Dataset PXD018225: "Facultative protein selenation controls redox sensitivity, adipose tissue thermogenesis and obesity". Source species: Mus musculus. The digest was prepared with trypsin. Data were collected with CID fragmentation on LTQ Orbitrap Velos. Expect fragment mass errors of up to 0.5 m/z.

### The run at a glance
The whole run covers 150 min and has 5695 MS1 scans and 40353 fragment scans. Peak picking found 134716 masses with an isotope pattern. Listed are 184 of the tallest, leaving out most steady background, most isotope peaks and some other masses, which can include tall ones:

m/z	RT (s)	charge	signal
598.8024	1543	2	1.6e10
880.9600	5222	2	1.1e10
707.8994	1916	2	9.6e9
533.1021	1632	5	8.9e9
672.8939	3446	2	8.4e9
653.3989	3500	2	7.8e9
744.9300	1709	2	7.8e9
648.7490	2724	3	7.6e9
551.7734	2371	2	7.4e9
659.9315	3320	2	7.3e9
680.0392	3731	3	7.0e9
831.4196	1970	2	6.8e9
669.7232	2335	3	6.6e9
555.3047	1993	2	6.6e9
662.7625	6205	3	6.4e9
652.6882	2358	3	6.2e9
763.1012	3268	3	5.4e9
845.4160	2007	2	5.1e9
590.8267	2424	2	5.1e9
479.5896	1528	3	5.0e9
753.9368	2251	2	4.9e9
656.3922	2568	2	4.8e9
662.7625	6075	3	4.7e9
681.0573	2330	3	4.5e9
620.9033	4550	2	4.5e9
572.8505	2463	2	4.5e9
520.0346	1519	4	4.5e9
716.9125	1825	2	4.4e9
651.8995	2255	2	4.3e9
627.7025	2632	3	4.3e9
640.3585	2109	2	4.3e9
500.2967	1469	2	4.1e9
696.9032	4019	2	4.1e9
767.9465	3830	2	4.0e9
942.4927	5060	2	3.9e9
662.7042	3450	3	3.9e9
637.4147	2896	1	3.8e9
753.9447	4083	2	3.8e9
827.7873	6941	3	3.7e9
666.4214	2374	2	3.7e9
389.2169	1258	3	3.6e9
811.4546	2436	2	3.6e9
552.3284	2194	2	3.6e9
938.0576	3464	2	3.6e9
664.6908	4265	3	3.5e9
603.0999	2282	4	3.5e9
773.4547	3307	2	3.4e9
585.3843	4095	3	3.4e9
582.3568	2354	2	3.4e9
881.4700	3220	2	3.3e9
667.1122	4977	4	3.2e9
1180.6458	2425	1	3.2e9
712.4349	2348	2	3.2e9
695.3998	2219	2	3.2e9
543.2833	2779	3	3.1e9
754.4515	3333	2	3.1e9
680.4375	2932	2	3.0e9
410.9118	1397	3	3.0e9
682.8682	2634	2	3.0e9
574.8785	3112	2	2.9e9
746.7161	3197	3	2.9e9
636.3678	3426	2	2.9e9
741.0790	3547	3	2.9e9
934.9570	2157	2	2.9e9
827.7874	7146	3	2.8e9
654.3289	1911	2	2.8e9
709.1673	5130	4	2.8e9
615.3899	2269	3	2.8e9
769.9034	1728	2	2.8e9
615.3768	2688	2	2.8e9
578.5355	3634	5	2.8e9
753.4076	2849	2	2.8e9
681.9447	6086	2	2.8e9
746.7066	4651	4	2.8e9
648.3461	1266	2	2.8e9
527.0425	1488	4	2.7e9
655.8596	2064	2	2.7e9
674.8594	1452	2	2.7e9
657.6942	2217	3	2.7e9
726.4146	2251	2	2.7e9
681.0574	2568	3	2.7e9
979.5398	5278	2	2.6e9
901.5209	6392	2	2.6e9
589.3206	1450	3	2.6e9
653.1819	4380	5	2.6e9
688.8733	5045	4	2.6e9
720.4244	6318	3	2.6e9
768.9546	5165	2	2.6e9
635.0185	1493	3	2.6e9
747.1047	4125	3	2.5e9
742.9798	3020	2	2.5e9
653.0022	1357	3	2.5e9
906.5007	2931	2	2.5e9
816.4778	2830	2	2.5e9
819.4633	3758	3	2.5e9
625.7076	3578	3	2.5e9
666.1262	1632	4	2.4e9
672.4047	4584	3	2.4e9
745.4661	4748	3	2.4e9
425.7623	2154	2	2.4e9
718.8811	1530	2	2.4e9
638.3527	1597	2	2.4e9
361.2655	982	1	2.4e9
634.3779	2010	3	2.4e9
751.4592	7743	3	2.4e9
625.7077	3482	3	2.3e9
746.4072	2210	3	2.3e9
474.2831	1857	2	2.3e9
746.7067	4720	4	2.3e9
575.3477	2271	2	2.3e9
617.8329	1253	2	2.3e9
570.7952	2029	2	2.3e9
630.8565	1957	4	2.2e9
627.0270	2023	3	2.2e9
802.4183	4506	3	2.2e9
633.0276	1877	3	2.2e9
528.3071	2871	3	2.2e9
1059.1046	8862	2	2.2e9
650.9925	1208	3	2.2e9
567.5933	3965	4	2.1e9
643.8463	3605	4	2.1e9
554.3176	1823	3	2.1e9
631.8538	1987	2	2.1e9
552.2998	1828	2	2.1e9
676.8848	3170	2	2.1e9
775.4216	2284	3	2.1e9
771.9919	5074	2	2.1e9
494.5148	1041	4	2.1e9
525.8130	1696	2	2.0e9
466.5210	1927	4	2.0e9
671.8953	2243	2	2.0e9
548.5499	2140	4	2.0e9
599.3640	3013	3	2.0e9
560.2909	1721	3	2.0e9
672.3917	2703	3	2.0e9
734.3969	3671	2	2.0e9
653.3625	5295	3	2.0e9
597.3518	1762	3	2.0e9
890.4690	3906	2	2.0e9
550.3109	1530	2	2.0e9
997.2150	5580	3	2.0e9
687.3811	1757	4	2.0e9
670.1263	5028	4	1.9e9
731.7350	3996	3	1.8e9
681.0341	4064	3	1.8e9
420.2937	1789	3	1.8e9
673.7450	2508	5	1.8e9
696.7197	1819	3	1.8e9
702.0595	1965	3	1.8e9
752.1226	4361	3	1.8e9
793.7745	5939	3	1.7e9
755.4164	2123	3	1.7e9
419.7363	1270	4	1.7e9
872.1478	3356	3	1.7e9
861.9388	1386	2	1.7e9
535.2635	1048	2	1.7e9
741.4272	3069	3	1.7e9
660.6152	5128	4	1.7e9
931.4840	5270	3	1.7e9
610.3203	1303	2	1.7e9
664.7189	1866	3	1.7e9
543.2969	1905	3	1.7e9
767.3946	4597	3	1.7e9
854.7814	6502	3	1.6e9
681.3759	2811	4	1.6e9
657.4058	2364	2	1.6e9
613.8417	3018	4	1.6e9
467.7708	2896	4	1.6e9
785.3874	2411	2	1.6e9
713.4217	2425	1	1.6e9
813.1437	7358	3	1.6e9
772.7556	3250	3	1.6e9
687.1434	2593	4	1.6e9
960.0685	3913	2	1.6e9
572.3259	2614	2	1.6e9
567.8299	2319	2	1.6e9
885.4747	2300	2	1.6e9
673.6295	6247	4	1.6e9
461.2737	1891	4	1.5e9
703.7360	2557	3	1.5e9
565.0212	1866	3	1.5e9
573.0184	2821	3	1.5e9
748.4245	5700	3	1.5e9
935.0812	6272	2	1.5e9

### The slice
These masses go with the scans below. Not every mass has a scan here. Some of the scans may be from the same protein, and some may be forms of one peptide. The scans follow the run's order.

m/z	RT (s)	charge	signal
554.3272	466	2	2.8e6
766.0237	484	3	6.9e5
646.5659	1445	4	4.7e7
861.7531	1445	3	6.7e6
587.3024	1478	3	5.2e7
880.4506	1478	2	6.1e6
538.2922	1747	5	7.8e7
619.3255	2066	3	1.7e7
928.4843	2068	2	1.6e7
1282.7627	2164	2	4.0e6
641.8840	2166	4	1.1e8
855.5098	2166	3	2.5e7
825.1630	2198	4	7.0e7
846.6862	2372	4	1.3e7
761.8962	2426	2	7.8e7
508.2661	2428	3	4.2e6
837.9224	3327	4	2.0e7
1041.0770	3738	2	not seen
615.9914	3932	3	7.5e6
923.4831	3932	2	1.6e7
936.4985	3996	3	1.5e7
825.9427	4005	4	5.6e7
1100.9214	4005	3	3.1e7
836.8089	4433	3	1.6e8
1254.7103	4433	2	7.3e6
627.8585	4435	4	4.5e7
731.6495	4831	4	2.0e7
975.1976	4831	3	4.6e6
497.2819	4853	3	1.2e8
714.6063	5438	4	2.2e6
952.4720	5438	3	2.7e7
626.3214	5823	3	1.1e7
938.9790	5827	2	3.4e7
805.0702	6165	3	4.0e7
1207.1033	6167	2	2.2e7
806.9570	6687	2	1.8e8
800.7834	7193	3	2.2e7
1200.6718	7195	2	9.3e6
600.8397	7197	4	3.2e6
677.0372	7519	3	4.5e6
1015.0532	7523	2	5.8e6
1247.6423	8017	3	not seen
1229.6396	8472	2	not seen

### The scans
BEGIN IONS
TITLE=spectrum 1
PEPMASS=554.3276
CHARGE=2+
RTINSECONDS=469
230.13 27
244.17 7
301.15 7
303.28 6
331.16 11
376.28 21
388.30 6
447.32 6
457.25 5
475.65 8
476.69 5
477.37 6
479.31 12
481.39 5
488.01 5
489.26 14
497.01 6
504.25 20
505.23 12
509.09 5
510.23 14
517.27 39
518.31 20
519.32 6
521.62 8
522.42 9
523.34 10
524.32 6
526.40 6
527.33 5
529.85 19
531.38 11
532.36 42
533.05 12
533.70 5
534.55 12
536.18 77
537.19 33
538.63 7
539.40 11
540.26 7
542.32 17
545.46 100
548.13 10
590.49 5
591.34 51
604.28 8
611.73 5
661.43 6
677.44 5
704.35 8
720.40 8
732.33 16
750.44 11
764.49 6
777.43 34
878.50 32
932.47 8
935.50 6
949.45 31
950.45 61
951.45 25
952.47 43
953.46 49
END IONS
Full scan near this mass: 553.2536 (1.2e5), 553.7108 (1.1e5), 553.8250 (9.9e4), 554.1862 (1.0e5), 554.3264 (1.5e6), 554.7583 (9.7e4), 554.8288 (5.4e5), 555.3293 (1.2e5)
Fragment annotation:
- 376.28: y1+
- 447.32: y2+
- 504.25: y3+
- 591.34: y4+
- 720.40: y5+
- 777.43: y6+
- 331.16: b1+
- 388.30: b2+
- 517.27: b3+
- 604.28: b4+
- 661.43: b5+
- 732.33: b6+
- 303.28: a1+
- 489.26: a3+
- 704.35: a6+
- 545.46: p-H2O++
Plausible peptides:
  [TMT6plex]-TGESGAK[TMT6plex] - 99%

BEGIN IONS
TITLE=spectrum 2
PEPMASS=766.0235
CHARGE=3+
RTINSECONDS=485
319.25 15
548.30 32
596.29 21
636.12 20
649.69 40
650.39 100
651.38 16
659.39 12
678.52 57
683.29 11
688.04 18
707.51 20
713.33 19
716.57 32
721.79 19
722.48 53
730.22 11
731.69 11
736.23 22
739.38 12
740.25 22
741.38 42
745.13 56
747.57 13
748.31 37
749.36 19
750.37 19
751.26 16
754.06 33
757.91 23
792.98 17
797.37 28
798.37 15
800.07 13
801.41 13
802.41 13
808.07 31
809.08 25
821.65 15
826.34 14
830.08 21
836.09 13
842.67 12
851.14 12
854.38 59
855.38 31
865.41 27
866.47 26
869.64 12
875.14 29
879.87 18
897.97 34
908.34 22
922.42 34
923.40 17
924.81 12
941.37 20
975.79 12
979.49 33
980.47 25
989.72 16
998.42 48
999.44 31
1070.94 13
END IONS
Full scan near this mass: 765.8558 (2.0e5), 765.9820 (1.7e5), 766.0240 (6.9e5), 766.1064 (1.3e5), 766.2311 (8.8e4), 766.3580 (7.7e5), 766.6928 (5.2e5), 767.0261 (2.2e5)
Fragment annotation:
- 659.39: y14++
- 688.04: y15++
- 716.57: y16++
- 745.13: y17++
- 826.34: y18++
- 875.14: y19++
- 548.30: b4+
- 865.41: b7+
- 922.42: b8+
- 979.49: b9+
- 801.41: b17++
- 830.08: b18++
- 923.40: b8+ isotope
- 980.47: b9+ isotope
Plausible peptides:
  [TMT6plex]-SSGSPYGGGYGSGGGSGGYGSRR - 90%

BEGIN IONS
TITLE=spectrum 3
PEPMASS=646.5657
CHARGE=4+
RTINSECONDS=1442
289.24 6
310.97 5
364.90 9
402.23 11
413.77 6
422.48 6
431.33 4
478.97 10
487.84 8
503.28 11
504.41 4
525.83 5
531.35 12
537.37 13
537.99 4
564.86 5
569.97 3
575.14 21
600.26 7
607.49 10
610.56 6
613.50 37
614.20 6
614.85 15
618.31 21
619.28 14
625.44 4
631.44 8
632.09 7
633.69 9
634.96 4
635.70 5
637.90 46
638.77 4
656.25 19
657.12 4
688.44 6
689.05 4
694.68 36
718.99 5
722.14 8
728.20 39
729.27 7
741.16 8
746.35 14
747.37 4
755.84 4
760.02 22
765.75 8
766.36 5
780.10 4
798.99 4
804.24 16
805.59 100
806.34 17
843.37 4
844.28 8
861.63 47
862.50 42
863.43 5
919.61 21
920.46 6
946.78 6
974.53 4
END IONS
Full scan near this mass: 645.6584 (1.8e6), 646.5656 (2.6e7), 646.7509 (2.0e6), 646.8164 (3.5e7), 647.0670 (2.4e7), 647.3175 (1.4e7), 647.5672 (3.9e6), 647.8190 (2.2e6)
Fragment annotation:
- 289.24: y2+
- 402.23: y3+
- 503.28: y4+
- 618.31: y5+
- 746.35: y6+
- 974.53: y8+
- 805.59: b12++
- 919.61: b14++
- 600.26: y5-H2O+
- 843.37: y7-H2O+
- 844.28: y7-NH3+
- 861.63: b13++ or y7+
- 504.41: y4+ isotope
- 747.37: y6+ isotope
Plausible peptides:
  [TMT6plex]-NNYATMRPDSTEIDQDTINR - 99%

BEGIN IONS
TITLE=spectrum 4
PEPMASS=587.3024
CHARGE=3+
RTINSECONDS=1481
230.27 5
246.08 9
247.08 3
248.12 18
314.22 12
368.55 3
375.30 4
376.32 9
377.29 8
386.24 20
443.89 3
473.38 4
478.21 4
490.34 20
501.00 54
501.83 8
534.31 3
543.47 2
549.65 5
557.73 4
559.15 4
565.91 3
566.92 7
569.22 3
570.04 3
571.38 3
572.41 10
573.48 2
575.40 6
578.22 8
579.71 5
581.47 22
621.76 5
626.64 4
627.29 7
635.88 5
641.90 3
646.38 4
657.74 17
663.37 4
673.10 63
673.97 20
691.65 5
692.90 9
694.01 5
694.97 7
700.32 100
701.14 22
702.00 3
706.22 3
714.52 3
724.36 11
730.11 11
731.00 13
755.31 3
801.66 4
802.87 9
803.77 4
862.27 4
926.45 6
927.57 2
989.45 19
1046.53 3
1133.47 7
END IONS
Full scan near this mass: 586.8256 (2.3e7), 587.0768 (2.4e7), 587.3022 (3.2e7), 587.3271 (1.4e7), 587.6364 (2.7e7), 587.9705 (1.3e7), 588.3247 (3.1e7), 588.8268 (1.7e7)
Fragment annotation:
- 376.32: y1+
- 490.34: y2+
- 246.08: y2++
- 314.22: y3++
- 714.52: y4+
- 386.24: y5++
- 443.89: y6++
- 557.73: y7++
- 641.90: y9++
- 478.21: b2+
- 575.40: b3+
- 646.38: b4+
- 989.45: b6+
- 1046.53: b7+
- 1133.47: b8+
- 635.88: b9++
- 692.90: b10++
- 581.47: p-H2O+++
Plausible peptides:
  [TMT6plex]-TFPAC[Nethylmaleimide]DGSHNK[TMT6plex] - 99%

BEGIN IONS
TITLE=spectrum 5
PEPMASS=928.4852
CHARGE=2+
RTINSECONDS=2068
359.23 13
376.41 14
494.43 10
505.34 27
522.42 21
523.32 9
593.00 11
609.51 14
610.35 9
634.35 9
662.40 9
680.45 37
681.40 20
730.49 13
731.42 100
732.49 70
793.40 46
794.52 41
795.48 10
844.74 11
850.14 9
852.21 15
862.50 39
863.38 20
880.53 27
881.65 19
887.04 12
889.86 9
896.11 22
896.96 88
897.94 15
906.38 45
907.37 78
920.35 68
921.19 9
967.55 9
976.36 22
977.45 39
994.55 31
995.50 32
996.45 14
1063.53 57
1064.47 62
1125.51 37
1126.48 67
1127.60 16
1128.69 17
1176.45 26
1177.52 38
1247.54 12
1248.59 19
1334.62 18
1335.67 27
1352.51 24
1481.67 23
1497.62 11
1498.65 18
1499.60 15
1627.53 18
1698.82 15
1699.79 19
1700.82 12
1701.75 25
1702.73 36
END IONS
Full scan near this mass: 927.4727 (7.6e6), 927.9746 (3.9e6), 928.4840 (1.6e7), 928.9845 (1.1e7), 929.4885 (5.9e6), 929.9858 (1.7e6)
Fragment annotation:
- 376.41: y1+
- 505.34: y2+
- 634.35: y3+
- 731.42: y4+
- 862.50: y5+
- 1063.53: y7+
- 1247.54: y9+
- 1497.62: y11+
- 359.23: b1+
- 522.42: b2+
- 680.45: b4+
- 793.40: b5+
- 880.53: b6+
- 994.55: b7+
- 1125.51: b8+
- 662.40: b4-H2O+
- 977.45: b7-NH3+
- 494.43: a2+
- 1334.62: y10+ or b10-NH3+
- 920.35: p-NH3++
- 523.32: b2+ isotope
- 681.40: b4+ isotope
- 863.38: y5+ isotope
- 881.65: b6+ isotope
Plausible peptides:
  [TMT6plex]-EYSALSNMPEEK[TMT6plex] - 99%

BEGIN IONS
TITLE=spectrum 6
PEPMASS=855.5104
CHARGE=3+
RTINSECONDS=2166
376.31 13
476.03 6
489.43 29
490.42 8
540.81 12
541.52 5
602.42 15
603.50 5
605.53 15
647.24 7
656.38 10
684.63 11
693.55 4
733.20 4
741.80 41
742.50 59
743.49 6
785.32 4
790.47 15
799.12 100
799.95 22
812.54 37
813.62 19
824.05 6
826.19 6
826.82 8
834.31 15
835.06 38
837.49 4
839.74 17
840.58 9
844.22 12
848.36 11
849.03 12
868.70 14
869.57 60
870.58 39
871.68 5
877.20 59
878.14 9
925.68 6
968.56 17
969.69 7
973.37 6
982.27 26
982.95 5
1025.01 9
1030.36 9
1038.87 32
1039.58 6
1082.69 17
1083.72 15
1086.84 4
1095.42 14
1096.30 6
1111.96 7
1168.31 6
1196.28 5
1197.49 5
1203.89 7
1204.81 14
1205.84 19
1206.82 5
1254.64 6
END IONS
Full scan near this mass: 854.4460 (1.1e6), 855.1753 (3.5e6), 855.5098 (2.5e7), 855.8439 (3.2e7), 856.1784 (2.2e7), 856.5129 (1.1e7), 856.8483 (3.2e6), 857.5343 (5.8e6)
Fragment annotation:
- 376.31: y1+
- 489.43: y2+
- 602.42: y3+
- 812.54: y5+
- 869.57: y6+
- 968.56: y7+
- 1082.69: y8+
- 1254.64: y10+
- 837.49: b3+
- 540.81: b5++
- 605.53: b6++
- 656.38: b7++
- 684.63: b8++
- 799.12: b10++
- 848.36: b11++
- 877.20: b12++
- 925.68: b13++
- 982.27: b14++
- 1038.87: b15++
- 1095.42: b16++
- 741.80: b9++ or y16+++
- 490.42: y2+ isotope
- 603.50: y3+ isotope
- 813.62: y5+ isotope
- 870.58: y6+ isotope
- 969.69: y7+ isotope
Plausible peptides:
  [TMT6plex]-IK[TMT6plex]HNEETGDNVGPLIIK[TMT6plex] - 99%

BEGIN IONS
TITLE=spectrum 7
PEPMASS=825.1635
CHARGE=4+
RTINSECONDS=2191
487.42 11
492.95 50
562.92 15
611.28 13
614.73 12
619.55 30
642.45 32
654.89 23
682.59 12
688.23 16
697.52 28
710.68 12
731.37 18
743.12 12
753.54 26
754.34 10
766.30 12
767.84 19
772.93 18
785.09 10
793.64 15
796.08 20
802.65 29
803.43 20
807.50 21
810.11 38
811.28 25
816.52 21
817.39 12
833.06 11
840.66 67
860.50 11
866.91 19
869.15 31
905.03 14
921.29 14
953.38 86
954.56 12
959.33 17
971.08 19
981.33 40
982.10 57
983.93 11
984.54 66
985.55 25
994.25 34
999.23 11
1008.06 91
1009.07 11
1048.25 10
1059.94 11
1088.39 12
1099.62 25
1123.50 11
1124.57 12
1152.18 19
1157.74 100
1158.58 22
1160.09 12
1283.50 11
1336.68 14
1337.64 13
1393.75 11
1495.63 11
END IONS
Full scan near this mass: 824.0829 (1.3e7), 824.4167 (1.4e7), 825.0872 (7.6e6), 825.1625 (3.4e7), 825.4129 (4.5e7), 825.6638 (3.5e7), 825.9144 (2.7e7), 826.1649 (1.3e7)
Fragment annotation:
- 984.54: y10+
- 492.95: y10++
- 1283.50: y13+
- 642.45: y13++
- 840.66: y17++
- 869.15: y18++
- 953.38: y20++
- 981.33: y21++
- 1059.94: y23++
- 1088.39: y24++
- 1152.18: y25++
- 682.59: b5+
- 1123.50: b9+
- 619.55: b11++
- 1336.68: b12+
- 810.11: b16++
- 1008.06: b20++
- 1157.74: b23++
- 999.23: b20-H2O++
- 1393.75: b13+ or y30++
- 985.55: y10+ isotope
- 1337.64: b12+ isotope
Plausible peptides:
  [TMT6plex]-GPQGLQGQQGGVGPAGPP[Oxidation]GEP[Oxidation]GEP[Oxidation]GPMGPIGSR - 20%
  [TMT6plex]-GPQGLQGQQGGVGPAGPP[Oxidation]GEP[Oxidation]GEPGPM[Oxidation]GPIGSR - 10%
  other - 70%

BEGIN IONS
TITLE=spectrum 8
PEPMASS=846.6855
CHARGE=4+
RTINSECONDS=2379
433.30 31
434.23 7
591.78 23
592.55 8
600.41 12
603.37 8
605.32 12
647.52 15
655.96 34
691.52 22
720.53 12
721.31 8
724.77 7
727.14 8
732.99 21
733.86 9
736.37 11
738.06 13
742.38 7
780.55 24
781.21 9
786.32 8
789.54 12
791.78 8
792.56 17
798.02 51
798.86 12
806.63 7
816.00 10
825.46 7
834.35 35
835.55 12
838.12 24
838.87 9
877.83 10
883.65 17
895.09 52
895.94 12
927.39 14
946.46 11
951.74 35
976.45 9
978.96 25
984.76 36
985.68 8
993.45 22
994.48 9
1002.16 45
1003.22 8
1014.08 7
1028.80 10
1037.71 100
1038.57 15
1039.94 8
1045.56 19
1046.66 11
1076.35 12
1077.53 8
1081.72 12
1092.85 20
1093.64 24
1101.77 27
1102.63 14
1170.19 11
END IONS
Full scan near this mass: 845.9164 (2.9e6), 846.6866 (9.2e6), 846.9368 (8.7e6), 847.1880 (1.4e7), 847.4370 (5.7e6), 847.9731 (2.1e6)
Fragment annotation:
- 433.30: y2+
- 605.32: y4+
- 736.37: y5+
- 993.45: y7+
- 738.06: y11++
- 895.09: y14++
- 951.74: y15++
- 1002.16: y16++
- 1037.71: y17++
- 1101.77: y18++
- 1170.19: y19++
- 1014.08: y25+++
- 720.53: b4+
- 834.35: b5+
- 1045.56: b7+
- 591.78: b8++
- 655.96: b9++
- 691.52: b10++
- 727.14: b17+++
- 798.02: b19+++
- 984.76: b24+++
- 603.37: b3-H2O+ or y9++
- 946.46: b15-H2O++ or b23+++
- 976.45: y7-NH3+ or y24+++
- 434.23: y2+ isotope
- 835.55: b5+ isotope
- 994.48: y7+ isotope
- 1046.66: b7+ isotope
Plausible peptides:
  [TMT6plex]-DLYVNPNHQATLGQERLPDQEMGDGK[TMT6plex] - 99%

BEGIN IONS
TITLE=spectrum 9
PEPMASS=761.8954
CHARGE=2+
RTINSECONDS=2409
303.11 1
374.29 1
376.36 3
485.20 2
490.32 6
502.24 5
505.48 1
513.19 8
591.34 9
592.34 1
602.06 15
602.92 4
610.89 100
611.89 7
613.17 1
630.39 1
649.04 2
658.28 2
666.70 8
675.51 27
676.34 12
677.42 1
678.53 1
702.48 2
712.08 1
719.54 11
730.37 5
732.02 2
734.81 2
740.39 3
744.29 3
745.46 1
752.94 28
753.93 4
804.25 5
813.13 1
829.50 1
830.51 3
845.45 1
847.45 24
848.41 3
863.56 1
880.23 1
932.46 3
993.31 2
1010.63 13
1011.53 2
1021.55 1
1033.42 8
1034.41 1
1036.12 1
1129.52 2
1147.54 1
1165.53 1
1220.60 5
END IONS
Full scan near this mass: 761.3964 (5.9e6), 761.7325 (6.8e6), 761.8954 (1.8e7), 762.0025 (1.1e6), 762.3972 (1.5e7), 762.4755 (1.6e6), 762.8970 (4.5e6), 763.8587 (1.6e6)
Fragment annotation:
- 376.36: y1+
- 490.32: y2+
- 591.34: y3+
- 719.54: y4+
- 847.45: y5+
- 1010.63: y6+
- 1220.60: y8+
- 610.89: y8++
- 675.51: y9++
- 513.19: b4+
- 804.25: b6+
- 932.46: b7+
- 1033.42: b8+
- 830.51: y5-NH3+
- 602.06: y8-H2O++
- 485.20: a4+
- 752.94: p-H2O++
- 592.34: y3+ isotope
- 848.41: y5+ isotope
- 1011.53: y6+ isotope
- 1034.41: b8+ isotope
Plausible peptides:
  [Acetyl]-MEPLYQQTNK[TMT6plex] - 99%

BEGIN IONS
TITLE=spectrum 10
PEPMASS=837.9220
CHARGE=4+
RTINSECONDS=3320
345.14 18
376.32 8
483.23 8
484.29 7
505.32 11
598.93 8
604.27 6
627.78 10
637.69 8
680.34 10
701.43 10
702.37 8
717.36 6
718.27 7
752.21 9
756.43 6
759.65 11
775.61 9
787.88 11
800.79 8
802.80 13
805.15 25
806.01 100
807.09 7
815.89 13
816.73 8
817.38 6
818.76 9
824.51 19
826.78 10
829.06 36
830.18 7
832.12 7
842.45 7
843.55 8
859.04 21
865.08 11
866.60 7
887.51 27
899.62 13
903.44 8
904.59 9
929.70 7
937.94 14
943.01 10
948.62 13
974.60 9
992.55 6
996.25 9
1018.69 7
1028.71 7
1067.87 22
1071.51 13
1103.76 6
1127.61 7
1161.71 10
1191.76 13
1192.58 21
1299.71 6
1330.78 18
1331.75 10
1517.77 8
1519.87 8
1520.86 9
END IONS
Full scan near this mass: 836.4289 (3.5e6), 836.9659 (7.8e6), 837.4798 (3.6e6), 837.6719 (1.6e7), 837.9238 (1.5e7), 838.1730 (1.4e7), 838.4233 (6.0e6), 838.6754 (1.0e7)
Fragment annotation:
- 376.32: y1+
- 505.32: y2+
- 948.62: y6+
- 1191.76: y8+
- 887.51: y13++
- 937.94: y14++
- 1067.87: y17++
- 1161.71: y19++
- 759.65: b5+
- 787.88: b14++
Plausible peptides:
  [TMT6plex]-SLLESPGLTSGSDTPQQDNDQLNSEEK[TMT6plex] via the M+1 peak - 90%

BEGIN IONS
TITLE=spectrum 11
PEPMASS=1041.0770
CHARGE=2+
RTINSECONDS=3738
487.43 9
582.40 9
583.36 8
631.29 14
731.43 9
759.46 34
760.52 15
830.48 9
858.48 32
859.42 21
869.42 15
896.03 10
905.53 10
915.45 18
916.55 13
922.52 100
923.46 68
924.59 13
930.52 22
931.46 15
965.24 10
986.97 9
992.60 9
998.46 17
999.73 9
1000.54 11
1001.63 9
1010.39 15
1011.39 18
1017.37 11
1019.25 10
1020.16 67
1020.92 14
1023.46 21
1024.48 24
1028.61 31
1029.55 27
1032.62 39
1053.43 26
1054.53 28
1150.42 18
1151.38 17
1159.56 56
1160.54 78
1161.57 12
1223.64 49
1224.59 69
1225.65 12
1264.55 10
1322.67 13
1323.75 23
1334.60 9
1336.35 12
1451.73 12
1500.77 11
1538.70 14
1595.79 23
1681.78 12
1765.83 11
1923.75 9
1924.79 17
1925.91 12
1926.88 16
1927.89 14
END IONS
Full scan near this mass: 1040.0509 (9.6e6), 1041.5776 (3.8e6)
Fragment annotation:
- 582.40: y6+
- 922.52: y10+
- 1053.43: y11+
- 1223.64: y13+
- 1322.67: y14+
- 487.43: b3+
- 631.29: b5+
- 759.46: b6+
- 858.48: b7+
- 915.45: b8+
- 1028.61: b9+
- 1159.56: b10+
- 731.43: a6+
- 830.48: a7+
- 1000.54: a9+
- 760.52: b6+ isotope
- 859.42: b7+ isotope
- 916.55: b8+ isotope
- 923.46: y10+ isotope
Plausible peptides:
  [TMT6plex]-SGLGSQVGLMPGSVGPVGPR - 90%

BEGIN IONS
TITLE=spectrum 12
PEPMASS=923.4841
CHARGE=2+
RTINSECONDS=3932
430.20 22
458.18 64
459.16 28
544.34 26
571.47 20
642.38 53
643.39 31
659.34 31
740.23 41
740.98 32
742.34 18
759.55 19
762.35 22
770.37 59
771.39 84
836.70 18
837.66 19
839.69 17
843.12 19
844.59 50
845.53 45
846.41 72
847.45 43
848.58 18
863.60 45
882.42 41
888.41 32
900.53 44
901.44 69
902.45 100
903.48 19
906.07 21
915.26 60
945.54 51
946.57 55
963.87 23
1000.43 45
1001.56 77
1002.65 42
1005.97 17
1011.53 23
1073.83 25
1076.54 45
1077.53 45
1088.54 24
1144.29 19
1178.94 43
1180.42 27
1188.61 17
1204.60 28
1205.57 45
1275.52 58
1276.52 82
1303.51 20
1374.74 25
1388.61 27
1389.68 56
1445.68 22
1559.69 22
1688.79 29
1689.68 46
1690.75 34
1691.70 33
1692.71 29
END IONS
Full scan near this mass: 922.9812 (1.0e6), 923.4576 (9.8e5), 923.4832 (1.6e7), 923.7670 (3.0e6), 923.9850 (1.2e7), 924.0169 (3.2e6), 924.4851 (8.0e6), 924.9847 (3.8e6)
Fragment annotation:
- 544.34: y5+
- 759.55: y7+
- 846.41: y8+
- 945.54: y9+
- 1076.54: y10+
- 1204.60: y11+
- 1275.52: y12+
- 1388.61: y13+
- 458.18: b1+
- 571.47: b2+
- 642.38: b3+
- 770.37: b4+
- 901.44: b5+
- 1000.43: b6+
- 430.20: a1+
- 742.34: a4+ or y7-NH3+
- 847.45: y8+ isotope
Plausible peptides:
  [TMT6plex]-C[Nethylmaleimide]IAQMVSSQAANIR - 99%

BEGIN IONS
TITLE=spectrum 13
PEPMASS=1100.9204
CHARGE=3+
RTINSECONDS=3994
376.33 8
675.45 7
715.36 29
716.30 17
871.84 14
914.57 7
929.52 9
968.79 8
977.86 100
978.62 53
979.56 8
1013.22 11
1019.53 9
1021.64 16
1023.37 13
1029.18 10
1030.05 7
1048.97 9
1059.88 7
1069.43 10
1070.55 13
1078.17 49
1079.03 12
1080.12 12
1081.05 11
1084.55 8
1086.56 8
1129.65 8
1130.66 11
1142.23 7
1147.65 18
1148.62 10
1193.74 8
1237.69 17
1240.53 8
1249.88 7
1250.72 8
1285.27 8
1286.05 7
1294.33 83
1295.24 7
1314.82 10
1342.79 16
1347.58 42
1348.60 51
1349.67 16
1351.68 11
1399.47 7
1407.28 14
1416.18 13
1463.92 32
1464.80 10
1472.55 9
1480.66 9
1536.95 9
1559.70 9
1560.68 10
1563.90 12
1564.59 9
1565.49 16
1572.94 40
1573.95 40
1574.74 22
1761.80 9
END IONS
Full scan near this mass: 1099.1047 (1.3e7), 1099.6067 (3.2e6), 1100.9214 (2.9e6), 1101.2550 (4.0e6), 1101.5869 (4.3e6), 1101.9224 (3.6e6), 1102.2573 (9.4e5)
Fragment annotation:
- 376.33: y1+
- 675.45: y4+
- 1019.53: y7+
- 1147.65: y9+
- 1347.58: y11+
- 1559.70: y13+
- 1086.56: y18++
- 1193.74: y20++
- 1351.68: y23++
- 715.36: b4+
- 871.84: b13++
- 977.86: b15++
- 1013.22: b16++
- 1249.88: b21++
- 914.57: y6-H2O+
- 1130.66: y9-NH3+
- 968.79: b15-H2O++
- 1240.53: b21-H2O++ or b9-NH3+
- 716.30: b4+ isotope
- 1148.62: y9+ isotope
- 1560.68: y13+ isotope
Plausible peptides:
  [TMT6plex]-LEQDLSTIQSIQRPDAEGASEQGLEK[TMT6plex] - 99%

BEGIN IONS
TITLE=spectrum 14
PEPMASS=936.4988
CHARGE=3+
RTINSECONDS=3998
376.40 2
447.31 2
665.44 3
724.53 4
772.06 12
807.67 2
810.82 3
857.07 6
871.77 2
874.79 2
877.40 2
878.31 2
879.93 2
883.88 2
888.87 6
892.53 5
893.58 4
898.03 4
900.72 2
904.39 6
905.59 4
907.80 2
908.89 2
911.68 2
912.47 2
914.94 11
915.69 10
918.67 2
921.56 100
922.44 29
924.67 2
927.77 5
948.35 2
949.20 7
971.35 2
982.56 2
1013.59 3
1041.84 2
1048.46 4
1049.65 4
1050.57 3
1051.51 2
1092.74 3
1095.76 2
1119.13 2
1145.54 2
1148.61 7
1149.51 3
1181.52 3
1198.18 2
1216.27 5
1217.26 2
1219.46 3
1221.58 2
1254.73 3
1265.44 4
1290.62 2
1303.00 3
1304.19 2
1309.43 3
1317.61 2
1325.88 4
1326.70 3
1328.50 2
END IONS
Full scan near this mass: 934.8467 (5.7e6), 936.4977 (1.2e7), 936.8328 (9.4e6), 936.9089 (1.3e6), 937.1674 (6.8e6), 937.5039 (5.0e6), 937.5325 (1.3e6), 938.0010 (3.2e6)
Fragment annotation:
- 447.31: y2+
- 1013.59: b8+
- 772.06: b12++
- 807.67: b13++
- 857.07: b14++
- 949.20: b16++
Plausible peptides:
  [TMT6plex]-TAAVALQEEREDAVALC[Nethylmaleimide]SM[Oxidation]AK[TMT6plex] via the M+2 peak - 50%
  other - 50%

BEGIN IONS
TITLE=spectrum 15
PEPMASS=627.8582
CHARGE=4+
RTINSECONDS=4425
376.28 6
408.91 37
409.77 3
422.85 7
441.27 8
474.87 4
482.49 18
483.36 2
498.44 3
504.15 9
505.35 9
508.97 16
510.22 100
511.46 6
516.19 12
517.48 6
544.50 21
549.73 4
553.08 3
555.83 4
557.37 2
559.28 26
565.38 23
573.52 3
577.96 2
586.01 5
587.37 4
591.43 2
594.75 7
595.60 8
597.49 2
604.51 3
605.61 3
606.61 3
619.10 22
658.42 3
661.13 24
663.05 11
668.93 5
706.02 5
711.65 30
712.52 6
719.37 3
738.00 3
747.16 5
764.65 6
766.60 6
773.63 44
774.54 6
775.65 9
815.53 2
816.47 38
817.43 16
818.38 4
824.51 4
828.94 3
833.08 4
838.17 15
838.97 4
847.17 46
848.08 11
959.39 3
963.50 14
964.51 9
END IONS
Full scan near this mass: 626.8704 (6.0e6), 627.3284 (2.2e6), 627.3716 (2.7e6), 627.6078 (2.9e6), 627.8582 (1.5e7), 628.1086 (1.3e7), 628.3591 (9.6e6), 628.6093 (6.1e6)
Fragment annotation:
- 376.28: y1+
- 505.35: y2+
- 604.51: y3+
- 719.37: y4+
- 816.47: y5+
- 408.91: y5++
- 963.50: y6+
- 482.49: y6++
- 661.13: y7++
- 711.65: y8++
- 775.65: y10++
- 833.08: y11++
- 658.42: b4+
- 959.39: b7+
- 508.97: b8++
- 544.50: b9++
- 847.17: b12++
- 838.17: b12-H2O++
- 559.28: a3+
- 773.63: b11++ or b5+
- 817.43: y5+ isotope
- 964.51: y6+ isotope
Plausible peptides:
  [TMT6plex]-ILMADADGATK[TMT6plex]FPDVEK[TMT6plex] - 99%

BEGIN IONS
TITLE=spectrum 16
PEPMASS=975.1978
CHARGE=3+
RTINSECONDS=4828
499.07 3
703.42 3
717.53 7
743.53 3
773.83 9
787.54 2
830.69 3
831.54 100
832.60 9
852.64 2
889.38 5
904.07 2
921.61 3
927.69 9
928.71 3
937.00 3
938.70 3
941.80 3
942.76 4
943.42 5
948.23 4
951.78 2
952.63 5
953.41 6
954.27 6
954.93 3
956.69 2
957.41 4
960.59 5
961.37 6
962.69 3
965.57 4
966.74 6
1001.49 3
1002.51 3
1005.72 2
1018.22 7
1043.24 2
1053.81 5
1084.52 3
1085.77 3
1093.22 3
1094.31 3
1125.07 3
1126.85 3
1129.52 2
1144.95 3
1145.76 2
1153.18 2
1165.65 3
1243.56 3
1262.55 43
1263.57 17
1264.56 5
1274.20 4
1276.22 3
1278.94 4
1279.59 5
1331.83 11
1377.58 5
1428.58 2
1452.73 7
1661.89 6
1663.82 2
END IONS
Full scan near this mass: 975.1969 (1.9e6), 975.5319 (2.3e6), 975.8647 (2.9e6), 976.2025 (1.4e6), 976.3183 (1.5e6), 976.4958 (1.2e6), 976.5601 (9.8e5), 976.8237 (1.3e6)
Fragment annotation:
- 889.38: y8+
- 1262.55: y11+
- 1377.58: y12+
- 1243.56: y22++
- 773.83: b12++
- 1661.89: b13+
- 831.54: b13++
- 1018.22: b16++
- 1274.20: b21++
- 1331.83: b22++
- 927.69: b7-NH3+
- 928.71: b7-NH3+ isotope
- 1263.57: y11+ isotope
Plausible peptides:
  [TMT6plex]-HAVGPRPQTFLLDPYIALNVDDSR - 90%

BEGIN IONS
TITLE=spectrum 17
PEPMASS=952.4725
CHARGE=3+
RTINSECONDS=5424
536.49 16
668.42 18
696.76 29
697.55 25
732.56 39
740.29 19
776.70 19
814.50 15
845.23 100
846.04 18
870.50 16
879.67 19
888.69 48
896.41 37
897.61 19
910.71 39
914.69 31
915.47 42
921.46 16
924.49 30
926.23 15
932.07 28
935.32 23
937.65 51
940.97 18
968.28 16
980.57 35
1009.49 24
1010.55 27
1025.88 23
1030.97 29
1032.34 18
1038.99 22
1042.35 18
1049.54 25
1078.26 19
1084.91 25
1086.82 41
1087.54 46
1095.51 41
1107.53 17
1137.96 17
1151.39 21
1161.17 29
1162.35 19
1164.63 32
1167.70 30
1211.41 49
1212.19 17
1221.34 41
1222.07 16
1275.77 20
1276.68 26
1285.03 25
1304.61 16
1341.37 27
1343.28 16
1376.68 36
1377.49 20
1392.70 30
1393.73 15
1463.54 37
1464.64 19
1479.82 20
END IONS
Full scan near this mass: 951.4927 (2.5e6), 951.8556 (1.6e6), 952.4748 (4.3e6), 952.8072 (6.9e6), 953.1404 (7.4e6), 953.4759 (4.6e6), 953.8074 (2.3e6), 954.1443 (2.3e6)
Fragment annotation:
- 536.49: y4+
- 896.41: y7+
- 1009.49: y8+
- 1392.70: y12+
- 696.76: y12++
- 1479.82: y13+
- 740.29: y13++
- 1376.68: b10+
- 1463.54: b11+
- 732.56: b11++
- 888.69: b14++
- 980.57: b16++
- 1030.97: b17++
- 1095.51: b18++
- 1211.41: b20++
- 1341.37: b22++
- 1275.77: b21-H2O++
- 1285.03: y22++ or b21++
- 897.61: y7+ isotope
- 1377.49: b10+ isotope
- 1393.73: y12+ isotope
- 1464.64: b11+ isotope
Plausible peptides:
  [TMT6plex]-GSQFTYGDYQSPNTAITQMTFLR - 90%

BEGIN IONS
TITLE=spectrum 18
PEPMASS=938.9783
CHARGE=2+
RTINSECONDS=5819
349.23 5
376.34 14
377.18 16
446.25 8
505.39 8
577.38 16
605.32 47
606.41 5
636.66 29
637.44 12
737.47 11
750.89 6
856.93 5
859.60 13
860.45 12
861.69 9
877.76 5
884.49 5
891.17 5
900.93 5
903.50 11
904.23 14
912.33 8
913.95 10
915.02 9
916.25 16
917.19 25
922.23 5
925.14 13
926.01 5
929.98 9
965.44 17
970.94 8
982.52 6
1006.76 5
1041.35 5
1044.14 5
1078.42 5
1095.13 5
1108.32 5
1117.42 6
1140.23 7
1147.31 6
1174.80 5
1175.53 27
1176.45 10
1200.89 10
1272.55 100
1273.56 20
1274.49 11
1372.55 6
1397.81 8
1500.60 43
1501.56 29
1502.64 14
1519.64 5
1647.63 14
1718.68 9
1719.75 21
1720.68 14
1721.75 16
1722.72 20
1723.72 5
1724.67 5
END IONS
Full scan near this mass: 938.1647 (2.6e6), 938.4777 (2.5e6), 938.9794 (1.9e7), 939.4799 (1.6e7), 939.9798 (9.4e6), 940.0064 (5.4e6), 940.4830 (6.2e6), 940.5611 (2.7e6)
Fragment annotation:
- 376.34: y1+
- 505.39: y2+
- 737.47: y4+
- 965.44: y5+
- 1078.42: y6+
- 1175.53: y7+
- 1272.55: y8+
- 1500.60: y9+
- 750.89: y9++
- 377.18: b1+
- 605.32: b2+
- 912.33: b5+
- 1372.55: b8+
- 349.23: a1+
- 577.38: a2+
- 884.49: a5+
- 929.98: p-H2O++
- 606.41: b2+ isotope
- 1176.45: y7+ isotope
- 1273.56: y8+ isotope
Plausible peptides:
  [TMT6plex]-FC[Nethylmaleimide]PPLC[Nethylmaleimide]TMEK[TMT6plex] - 99%

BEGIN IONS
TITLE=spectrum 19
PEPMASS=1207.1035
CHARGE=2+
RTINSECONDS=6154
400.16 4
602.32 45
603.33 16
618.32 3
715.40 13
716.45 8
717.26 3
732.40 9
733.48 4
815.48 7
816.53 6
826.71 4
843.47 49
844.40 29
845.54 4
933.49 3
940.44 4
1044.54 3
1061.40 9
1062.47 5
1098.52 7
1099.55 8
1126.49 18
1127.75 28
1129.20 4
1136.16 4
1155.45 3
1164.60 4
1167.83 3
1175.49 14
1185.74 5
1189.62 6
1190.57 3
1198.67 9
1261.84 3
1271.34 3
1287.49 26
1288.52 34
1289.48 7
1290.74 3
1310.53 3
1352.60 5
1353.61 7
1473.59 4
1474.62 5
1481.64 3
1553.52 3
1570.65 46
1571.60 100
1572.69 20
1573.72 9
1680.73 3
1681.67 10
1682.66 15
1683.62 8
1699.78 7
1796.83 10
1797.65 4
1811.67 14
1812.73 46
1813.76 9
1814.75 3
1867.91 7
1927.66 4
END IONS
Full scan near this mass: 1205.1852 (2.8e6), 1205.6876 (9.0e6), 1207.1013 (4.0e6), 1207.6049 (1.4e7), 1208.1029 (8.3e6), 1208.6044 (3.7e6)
Fragment annotation:
- 618.32: y5+
- 933.49: y8+
- 1061.40: y9+
- 1287.49: y11+
- 1473.59: y12+
- 1570.65: y13+
- 1811.67: y15+
- 400.16: b2+
- 602.32: b4+
- 715.40: b5+
- 843.47: b6+
- 940.44: b7+
- 1126.49: b8+
- 1352.60: b10+
- 1682.66: b13+
- 1553.52: y13-NH3+
- 1680.73: y14-H2O+
- 1681.67: y14-NH3+
- 815.48: a6+
- 1098.52: a8+
- 603.33: b4+ isotope
- 716.45: b5+ isotope
- 844.40: b6+ isotope
- 1062.47: y9+ isotope
- 1683.62: b13+ isotope
Plausible peptides:
  [TMT6plex]-GLSDLQPWPEQMAIAC[Nethylmaleimide]GSR - 99%

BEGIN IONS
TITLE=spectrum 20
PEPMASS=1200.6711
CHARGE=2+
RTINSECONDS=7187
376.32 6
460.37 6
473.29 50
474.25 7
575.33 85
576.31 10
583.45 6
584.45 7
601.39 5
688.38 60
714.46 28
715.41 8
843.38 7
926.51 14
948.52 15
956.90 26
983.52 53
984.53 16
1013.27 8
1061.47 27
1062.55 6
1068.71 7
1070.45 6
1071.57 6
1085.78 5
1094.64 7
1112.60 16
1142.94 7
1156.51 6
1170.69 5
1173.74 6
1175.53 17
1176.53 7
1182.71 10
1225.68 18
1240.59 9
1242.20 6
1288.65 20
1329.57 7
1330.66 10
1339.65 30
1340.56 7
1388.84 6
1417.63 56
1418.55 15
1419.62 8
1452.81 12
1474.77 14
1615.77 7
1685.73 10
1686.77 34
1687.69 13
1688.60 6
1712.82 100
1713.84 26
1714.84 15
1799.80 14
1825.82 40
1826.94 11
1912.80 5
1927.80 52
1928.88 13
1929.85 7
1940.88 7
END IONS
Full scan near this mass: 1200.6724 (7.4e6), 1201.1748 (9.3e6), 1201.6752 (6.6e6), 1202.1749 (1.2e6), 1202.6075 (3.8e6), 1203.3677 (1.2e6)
Fragment annotation:
- 376.32: y1+
- 473.29: y2+
- 601.39: y3+
- 714.46: y4+
- 926.51: y6+
- 983.52: y7+
- 1112.60: y8+
- 1225.68: y9+
- 1339.65: y10+
- 1452.81: y11+
- 1615.77: y12+
- 1712.82: y13+
- 1825.82: y14+
- 1940.88: y15+
- 460.37: b2+
- 575.33: b3+
- 688.38: b4+
- 948.52: b6+
- 1061.47: b7+
- 1175.53: b8+
- 1288.65: b9+
- 1417.63: b10+
- 1474.77: b11+
- 1686.77: b13+
- 1799.80: b14+
- 1927.80: b15+
- 583.45: y3-H2O+
- 584.45: y3-NH3+
- 1094.64: y8-H2O+
- 474.25: y2+ isotope
- 576.31: b3+ isotope
- 715.41: y4+ isotope
- 984.53: y7+ isotope
- 1062.55: b7+ isotope
- 1176.53: b8+ isotope
- 1340.56: y10+ isotope
- 1418.55: b10+ isotope
- 1687.69: b13+ isotope
- 1713.84: y13+ isotope
- 1826.94: y14+ isotope
- 1928.88: b15+ isotope
Plausible peptides:
  [TMT6plex]-VMDIPYLNLEGPDLQPK[TMT6plex] - 99%

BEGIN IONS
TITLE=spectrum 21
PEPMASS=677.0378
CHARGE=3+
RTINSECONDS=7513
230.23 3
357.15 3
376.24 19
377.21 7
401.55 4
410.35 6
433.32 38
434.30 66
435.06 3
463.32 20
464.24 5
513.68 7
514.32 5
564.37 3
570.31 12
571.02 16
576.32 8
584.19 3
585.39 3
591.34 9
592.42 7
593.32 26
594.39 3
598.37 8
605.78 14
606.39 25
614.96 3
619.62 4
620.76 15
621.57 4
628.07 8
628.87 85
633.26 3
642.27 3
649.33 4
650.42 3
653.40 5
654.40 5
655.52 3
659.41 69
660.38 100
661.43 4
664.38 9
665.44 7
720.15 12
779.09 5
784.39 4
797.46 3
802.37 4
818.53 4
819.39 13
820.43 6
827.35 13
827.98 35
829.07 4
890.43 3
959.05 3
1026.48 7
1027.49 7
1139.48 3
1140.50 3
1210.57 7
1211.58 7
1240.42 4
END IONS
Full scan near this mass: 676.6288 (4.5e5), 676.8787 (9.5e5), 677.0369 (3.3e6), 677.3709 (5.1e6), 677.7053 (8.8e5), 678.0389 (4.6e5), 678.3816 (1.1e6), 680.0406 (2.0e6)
Fragment annotation:
- 376.24: y1+
- 463.32: y2+
- 591.34: y3+
- 819.39: y4+
- 890.43: y5+
- 653.40: b3+
- 1026.48: b6+
- 570.31: b7++
- 1210.57: b8+
- 605.78: b8++
- 720.15: b9++
- 827.35: b11++
- 802.37: y4-NH3+
- 377.21: y1+ isotope
- 464.24: y2+ isotope
- 820.43: y4+ isotope
Plausible peptides:
  [TMT6plex]-YFLPFELAC[Nethylmaleimide]QSK[TMT6plex] - 90%

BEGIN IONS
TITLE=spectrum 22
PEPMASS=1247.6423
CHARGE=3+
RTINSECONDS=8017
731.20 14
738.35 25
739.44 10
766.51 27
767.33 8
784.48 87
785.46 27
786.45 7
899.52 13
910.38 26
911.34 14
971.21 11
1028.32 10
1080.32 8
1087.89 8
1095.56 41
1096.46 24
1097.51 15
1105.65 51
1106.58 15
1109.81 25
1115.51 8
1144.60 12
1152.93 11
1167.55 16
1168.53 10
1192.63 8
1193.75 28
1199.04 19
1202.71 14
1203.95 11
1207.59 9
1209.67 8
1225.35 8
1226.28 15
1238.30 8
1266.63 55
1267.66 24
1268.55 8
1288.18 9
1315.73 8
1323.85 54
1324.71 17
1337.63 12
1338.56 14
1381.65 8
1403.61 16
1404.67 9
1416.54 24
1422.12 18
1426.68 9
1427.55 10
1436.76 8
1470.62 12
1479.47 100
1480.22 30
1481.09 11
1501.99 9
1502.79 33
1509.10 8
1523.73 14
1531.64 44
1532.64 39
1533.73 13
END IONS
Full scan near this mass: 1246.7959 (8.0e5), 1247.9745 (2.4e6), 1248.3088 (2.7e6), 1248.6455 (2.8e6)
Fragment annotation:
- 784.48: y7+
- 899.52: y8+
- 1095.56: y10+
- 1209.67: y11+
- 1337.63: y13+
- 1436.76: y14+
- 1523.73: y15+
- 1105.65: y21++
- 738.35: b4+
- 910.38: b6+
- 1167.55: b8+
- 1403.61: b10+
- 1531.64: b12+
- 766.51: b12++
- 1109.81: b18++
- 1152.93: b19++
- 1202.71: b20++
- 1323.85: b23++
- 1422.12: b25++
- 1479.47: b26++
- 1193.75: b20-H2O++
- 1266.63: y12+ or b9+
- 739.44: b4+ isotope
- 785.46: y7+ isotope
- 911.34: b6+ isotope
- 1168.53: b8+ isotope
- 1404.67: b10+ isotope
- 1532.64: b12+ isotope
Plausible peptides:
  [TMT6plex]-FFVDGDWAVHGAPPESLYSVAGNPVDPLAQVTR - 99%

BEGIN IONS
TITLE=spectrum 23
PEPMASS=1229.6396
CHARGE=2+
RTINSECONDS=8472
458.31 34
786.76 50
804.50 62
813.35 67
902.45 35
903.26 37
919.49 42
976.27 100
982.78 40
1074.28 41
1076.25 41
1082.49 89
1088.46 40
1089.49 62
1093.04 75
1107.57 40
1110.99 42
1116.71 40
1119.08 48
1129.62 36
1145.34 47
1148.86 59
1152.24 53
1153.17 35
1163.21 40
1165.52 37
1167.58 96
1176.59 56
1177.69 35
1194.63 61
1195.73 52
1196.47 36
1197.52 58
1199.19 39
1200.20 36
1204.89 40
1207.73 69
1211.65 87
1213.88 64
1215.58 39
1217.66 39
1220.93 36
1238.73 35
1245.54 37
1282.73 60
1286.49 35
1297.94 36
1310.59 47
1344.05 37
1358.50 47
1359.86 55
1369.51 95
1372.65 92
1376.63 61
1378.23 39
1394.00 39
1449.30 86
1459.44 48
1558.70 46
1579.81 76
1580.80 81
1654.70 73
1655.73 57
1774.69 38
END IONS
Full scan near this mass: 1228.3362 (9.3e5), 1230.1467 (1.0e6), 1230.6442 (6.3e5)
Fragment annotation:
- 804.50: y5+
- 919.49: y6+
- 1082.49: y7+
- 1282.73: y9+
- 1369.51: y10+
- 1774.69: y13+
- 458.31: b2+
- 813.35: b5+
- 976.27: b6+
- 1089.49: b7+
- 1176.59: b8+
- 1376.63: b10+
- 1654.70: b12+
- 1245.54: b9-H2O+
- 1220.93: p-H2O++
- 1177.69: b8+ isotope
- 1655.73: b12+ isotope
Plausible peptides:
  [TMT6plex]-DLPEEYLSSIYDEIEGK[TMT6plex] - 99%

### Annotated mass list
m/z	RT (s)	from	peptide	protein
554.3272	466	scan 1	[TMT6plex]-TGESGAK[TMT6plex]	a variant or close relative of Acad8
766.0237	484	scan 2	[TMT6plex]-SSGSPYGGGYGSGGGSGGYGSRR	Hnrnpa3
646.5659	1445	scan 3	[TMT6plex]-NNYATMRPDSTEIDQDTINR	Col6a2
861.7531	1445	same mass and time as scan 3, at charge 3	[TMT6plex]-NNYATMRPDSTEIDQDTINR	Col6a2
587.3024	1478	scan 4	[TMT6plex]-TFPAC[Nethylmaleimide]DGSHNK[TMT6plex]	Cisd2
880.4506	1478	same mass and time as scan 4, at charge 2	[TMT6plex]-TFPAC[Nethylmaleimide]DGSHNK[TMT6plex]	Cisd2
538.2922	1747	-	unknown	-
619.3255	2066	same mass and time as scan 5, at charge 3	[TMT6plex]-EYSALSNMPEEK[TMT6plex]	Enpep
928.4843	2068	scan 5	[TMT6plex]-EYSALSNMPEEK[TMT6plex]	Enpep
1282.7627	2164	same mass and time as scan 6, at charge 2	[TMT6plex]-IK[TMT6plex]HNEETGDNVGPLIIK[TMT6plex]	Cisd1
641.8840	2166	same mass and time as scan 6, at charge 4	[TMT6plex]-IK[TMT6plex]HNEETGDNVGPLIIK[TMT6plex]	Cisd1
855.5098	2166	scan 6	[TMT6plex]-IK[TMT6plex]HNEETGDNVGPLIIK[TMT6plex]	Cisd1
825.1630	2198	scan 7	[TMT6plex]-GPQGLQGQQGGVGPAGPP[Oxidation]GEP[Oxidation]GEP[Oxidation]GPMGPIGSR (only a guess)	Col5a2, if the peptide is right
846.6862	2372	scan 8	[TMT6plex]-DLYVNPNHQATLGQERLPDQEMGDGK[TMT6plex]	Arfgef2
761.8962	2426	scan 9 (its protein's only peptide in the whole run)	[Acetyl]-MEPLYQQTNK[TMT6plex]	Gosr2 (rests on one peptide)
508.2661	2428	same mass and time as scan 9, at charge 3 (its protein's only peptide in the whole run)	[Acetyl]-MEPLYQQTNK[TMT6plex]	Gosr2 (rests on one peptide)
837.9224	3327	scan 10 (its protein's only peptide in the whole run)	[TMT6plex]-SLLESPGLTSGSDTPQQDNDQLNSEEK[TMT6plex] via the M+1 peak	Prrx1 (rests on one peptide)
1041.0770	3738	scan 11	[TMT6plex]-SGLGSQVGLMPGSVGPVGPR	Col5a2
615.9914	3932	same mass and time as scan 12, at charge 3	[TMT6plex]-C[Nethylmaleimide]IAQMVSSQAANIR	Arfgef2
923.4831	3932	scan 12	[TMT6plex]-C[Nethylmaleimide]IAQMVSSQAANIR	Arfgef2
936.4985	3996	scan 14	[TMT6plex]-TAAVALQEEREDAVALC[Nethylmaleimide]SM[Oxidation]AK[TMT6plex] via the M+2 peak (only a guess)	Acad8, if the peptide is right
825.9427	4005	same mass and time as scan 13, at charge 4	[TMT6plex]-LEQDLSTIQSIQRPDAEGASEQGLEK[TMT6plex]	Cux1
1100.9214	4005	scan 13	[TMT6plex]-LEQDLSTIQSIQRPDAEGASEQGLEK[TMT6plex]	Cux1
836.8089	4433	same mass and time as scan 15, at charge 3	[TMT6plex]-ILMADADGATK[TMT6plex]FPDVEK[TMT6plex]	Alg5
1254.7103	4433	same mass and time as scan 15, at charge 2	[TMT6plex]-ILMADADGATK[TMT6plex]FPDVEK[TMT6plex]	Alg5
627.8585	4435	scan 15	[TMT6plex]-ILMADADGATK[TMT6plex]FPDVEK[TMT6plex]	Alg5
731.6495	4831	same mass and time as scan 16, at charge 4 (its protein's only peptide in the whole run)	[TMT6plex]-HAVGPRPQTFLLDPYIALNVDDSR	Prkce (rests on one peptide)
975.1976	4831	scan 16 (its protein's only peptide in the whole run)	[TMT6plex]-HAVGPRPQTFLLDPYIALNVDDSR	Prkce (rests on one peptide)
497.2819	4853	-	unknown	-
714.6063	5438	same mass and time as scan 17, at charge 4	[TMT6plex]-GSQFTYGDYQSPNTAITQMTFLR	Col5a2
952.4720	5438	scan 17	[TMT6plex]-GSQFTYGDYQSPNTAITQMTFLR	Col5a2
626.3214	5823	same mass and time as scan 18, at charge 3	[TMT6plex]-FC[Nethylmaleimide]PPLC[Nethylmaleimide]TMEK[TMT6plex]	Acad8
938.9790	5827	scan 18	[TMT6plex]-FC[Nethylmaleimide]PPLC[Nethylmaleimide]TMEK[TMT6plex]	Acad8
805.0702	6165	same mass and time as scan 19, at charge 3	[TMT6plex]-GLSDLQPWPEQMAIAC[Nethylmaleimide]GSR	Alg5
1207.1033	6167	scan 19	[TMT6plex]-GLSDLQPWPEQMAIAC[Nethylmaleimide]GSR	Alg5
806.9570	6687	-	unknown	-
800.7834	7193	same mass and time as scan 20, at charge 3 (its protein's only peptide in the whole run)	[TMT6plex]-VMDIPYLNLEGPDLQPK[TMT6plex]	Parn (rests on one peptide)
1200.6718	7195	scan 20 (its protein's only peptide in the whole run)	[TMT6plex]-VMDIPYLNLEGPDLQPK[TMT6plex]	Parn (rests on one peptide)
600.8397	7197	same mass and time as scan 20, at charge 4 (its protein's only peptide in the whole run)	[TMT6plex]-VMDIPYLNLEGPDLQPK[TMT6plex]	Parn (rests on one peptide)
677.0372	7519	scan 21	[TMT6plex]-YFLPFELAC[Nethylmaleimide]QSK[TMT6plex]	Arfgef2 (or a close relative)
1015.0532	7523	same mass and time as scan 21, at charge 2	[TMT6plex]-YFLPFELAC[Nethylmaleimide]QSK[TMT6plex]	Arfgef2 (or a close relative)
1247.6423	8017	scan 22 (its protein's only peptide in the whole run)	[TMT6plex]-FFVDGDWAVHGAPPESLYSVAGNPVDPLAQVTR	Srebf1 (rests on one peptide)
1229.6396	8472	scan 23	[TMT6plex]-DLPEEYLSSIYDEIEGK[TMT6plex]	Arfgef2

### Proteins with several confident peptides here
- Scans 1 and 18: 2 peptides of Isobutyryl-CoA dehydrogenase, mitochondrial (Acad8, Q9D7B6) or of its close relatives. Scan 14 may belong here too.
- Scans 8, 12, 21 and 23: 4 peptides of Brefeldin A-inhibited guanine nucleotide-exchange protein 2 (Arfgef2, A2A5R2). These scans cover residues 68-79, 587-612, 816-832 and 1213-1226 of its 1792 residues. 1 of the peptides could also come from a close relative.
- Scans 11 and 17: 2 peptides of Collagen alpha-2(V) chain (Col5a2, Q3U962). These scans cover residues 200-219 and 1367-1389 of its 1497 residues. Scan 7 may belong here too.
- Scans 15 and 19: 2 peptides of Dolichyl-phosphate beta-glucosyltransferase (Alg5, Q9DB25). These scans cover residues 159-175 and 179-197 of its 324 residues.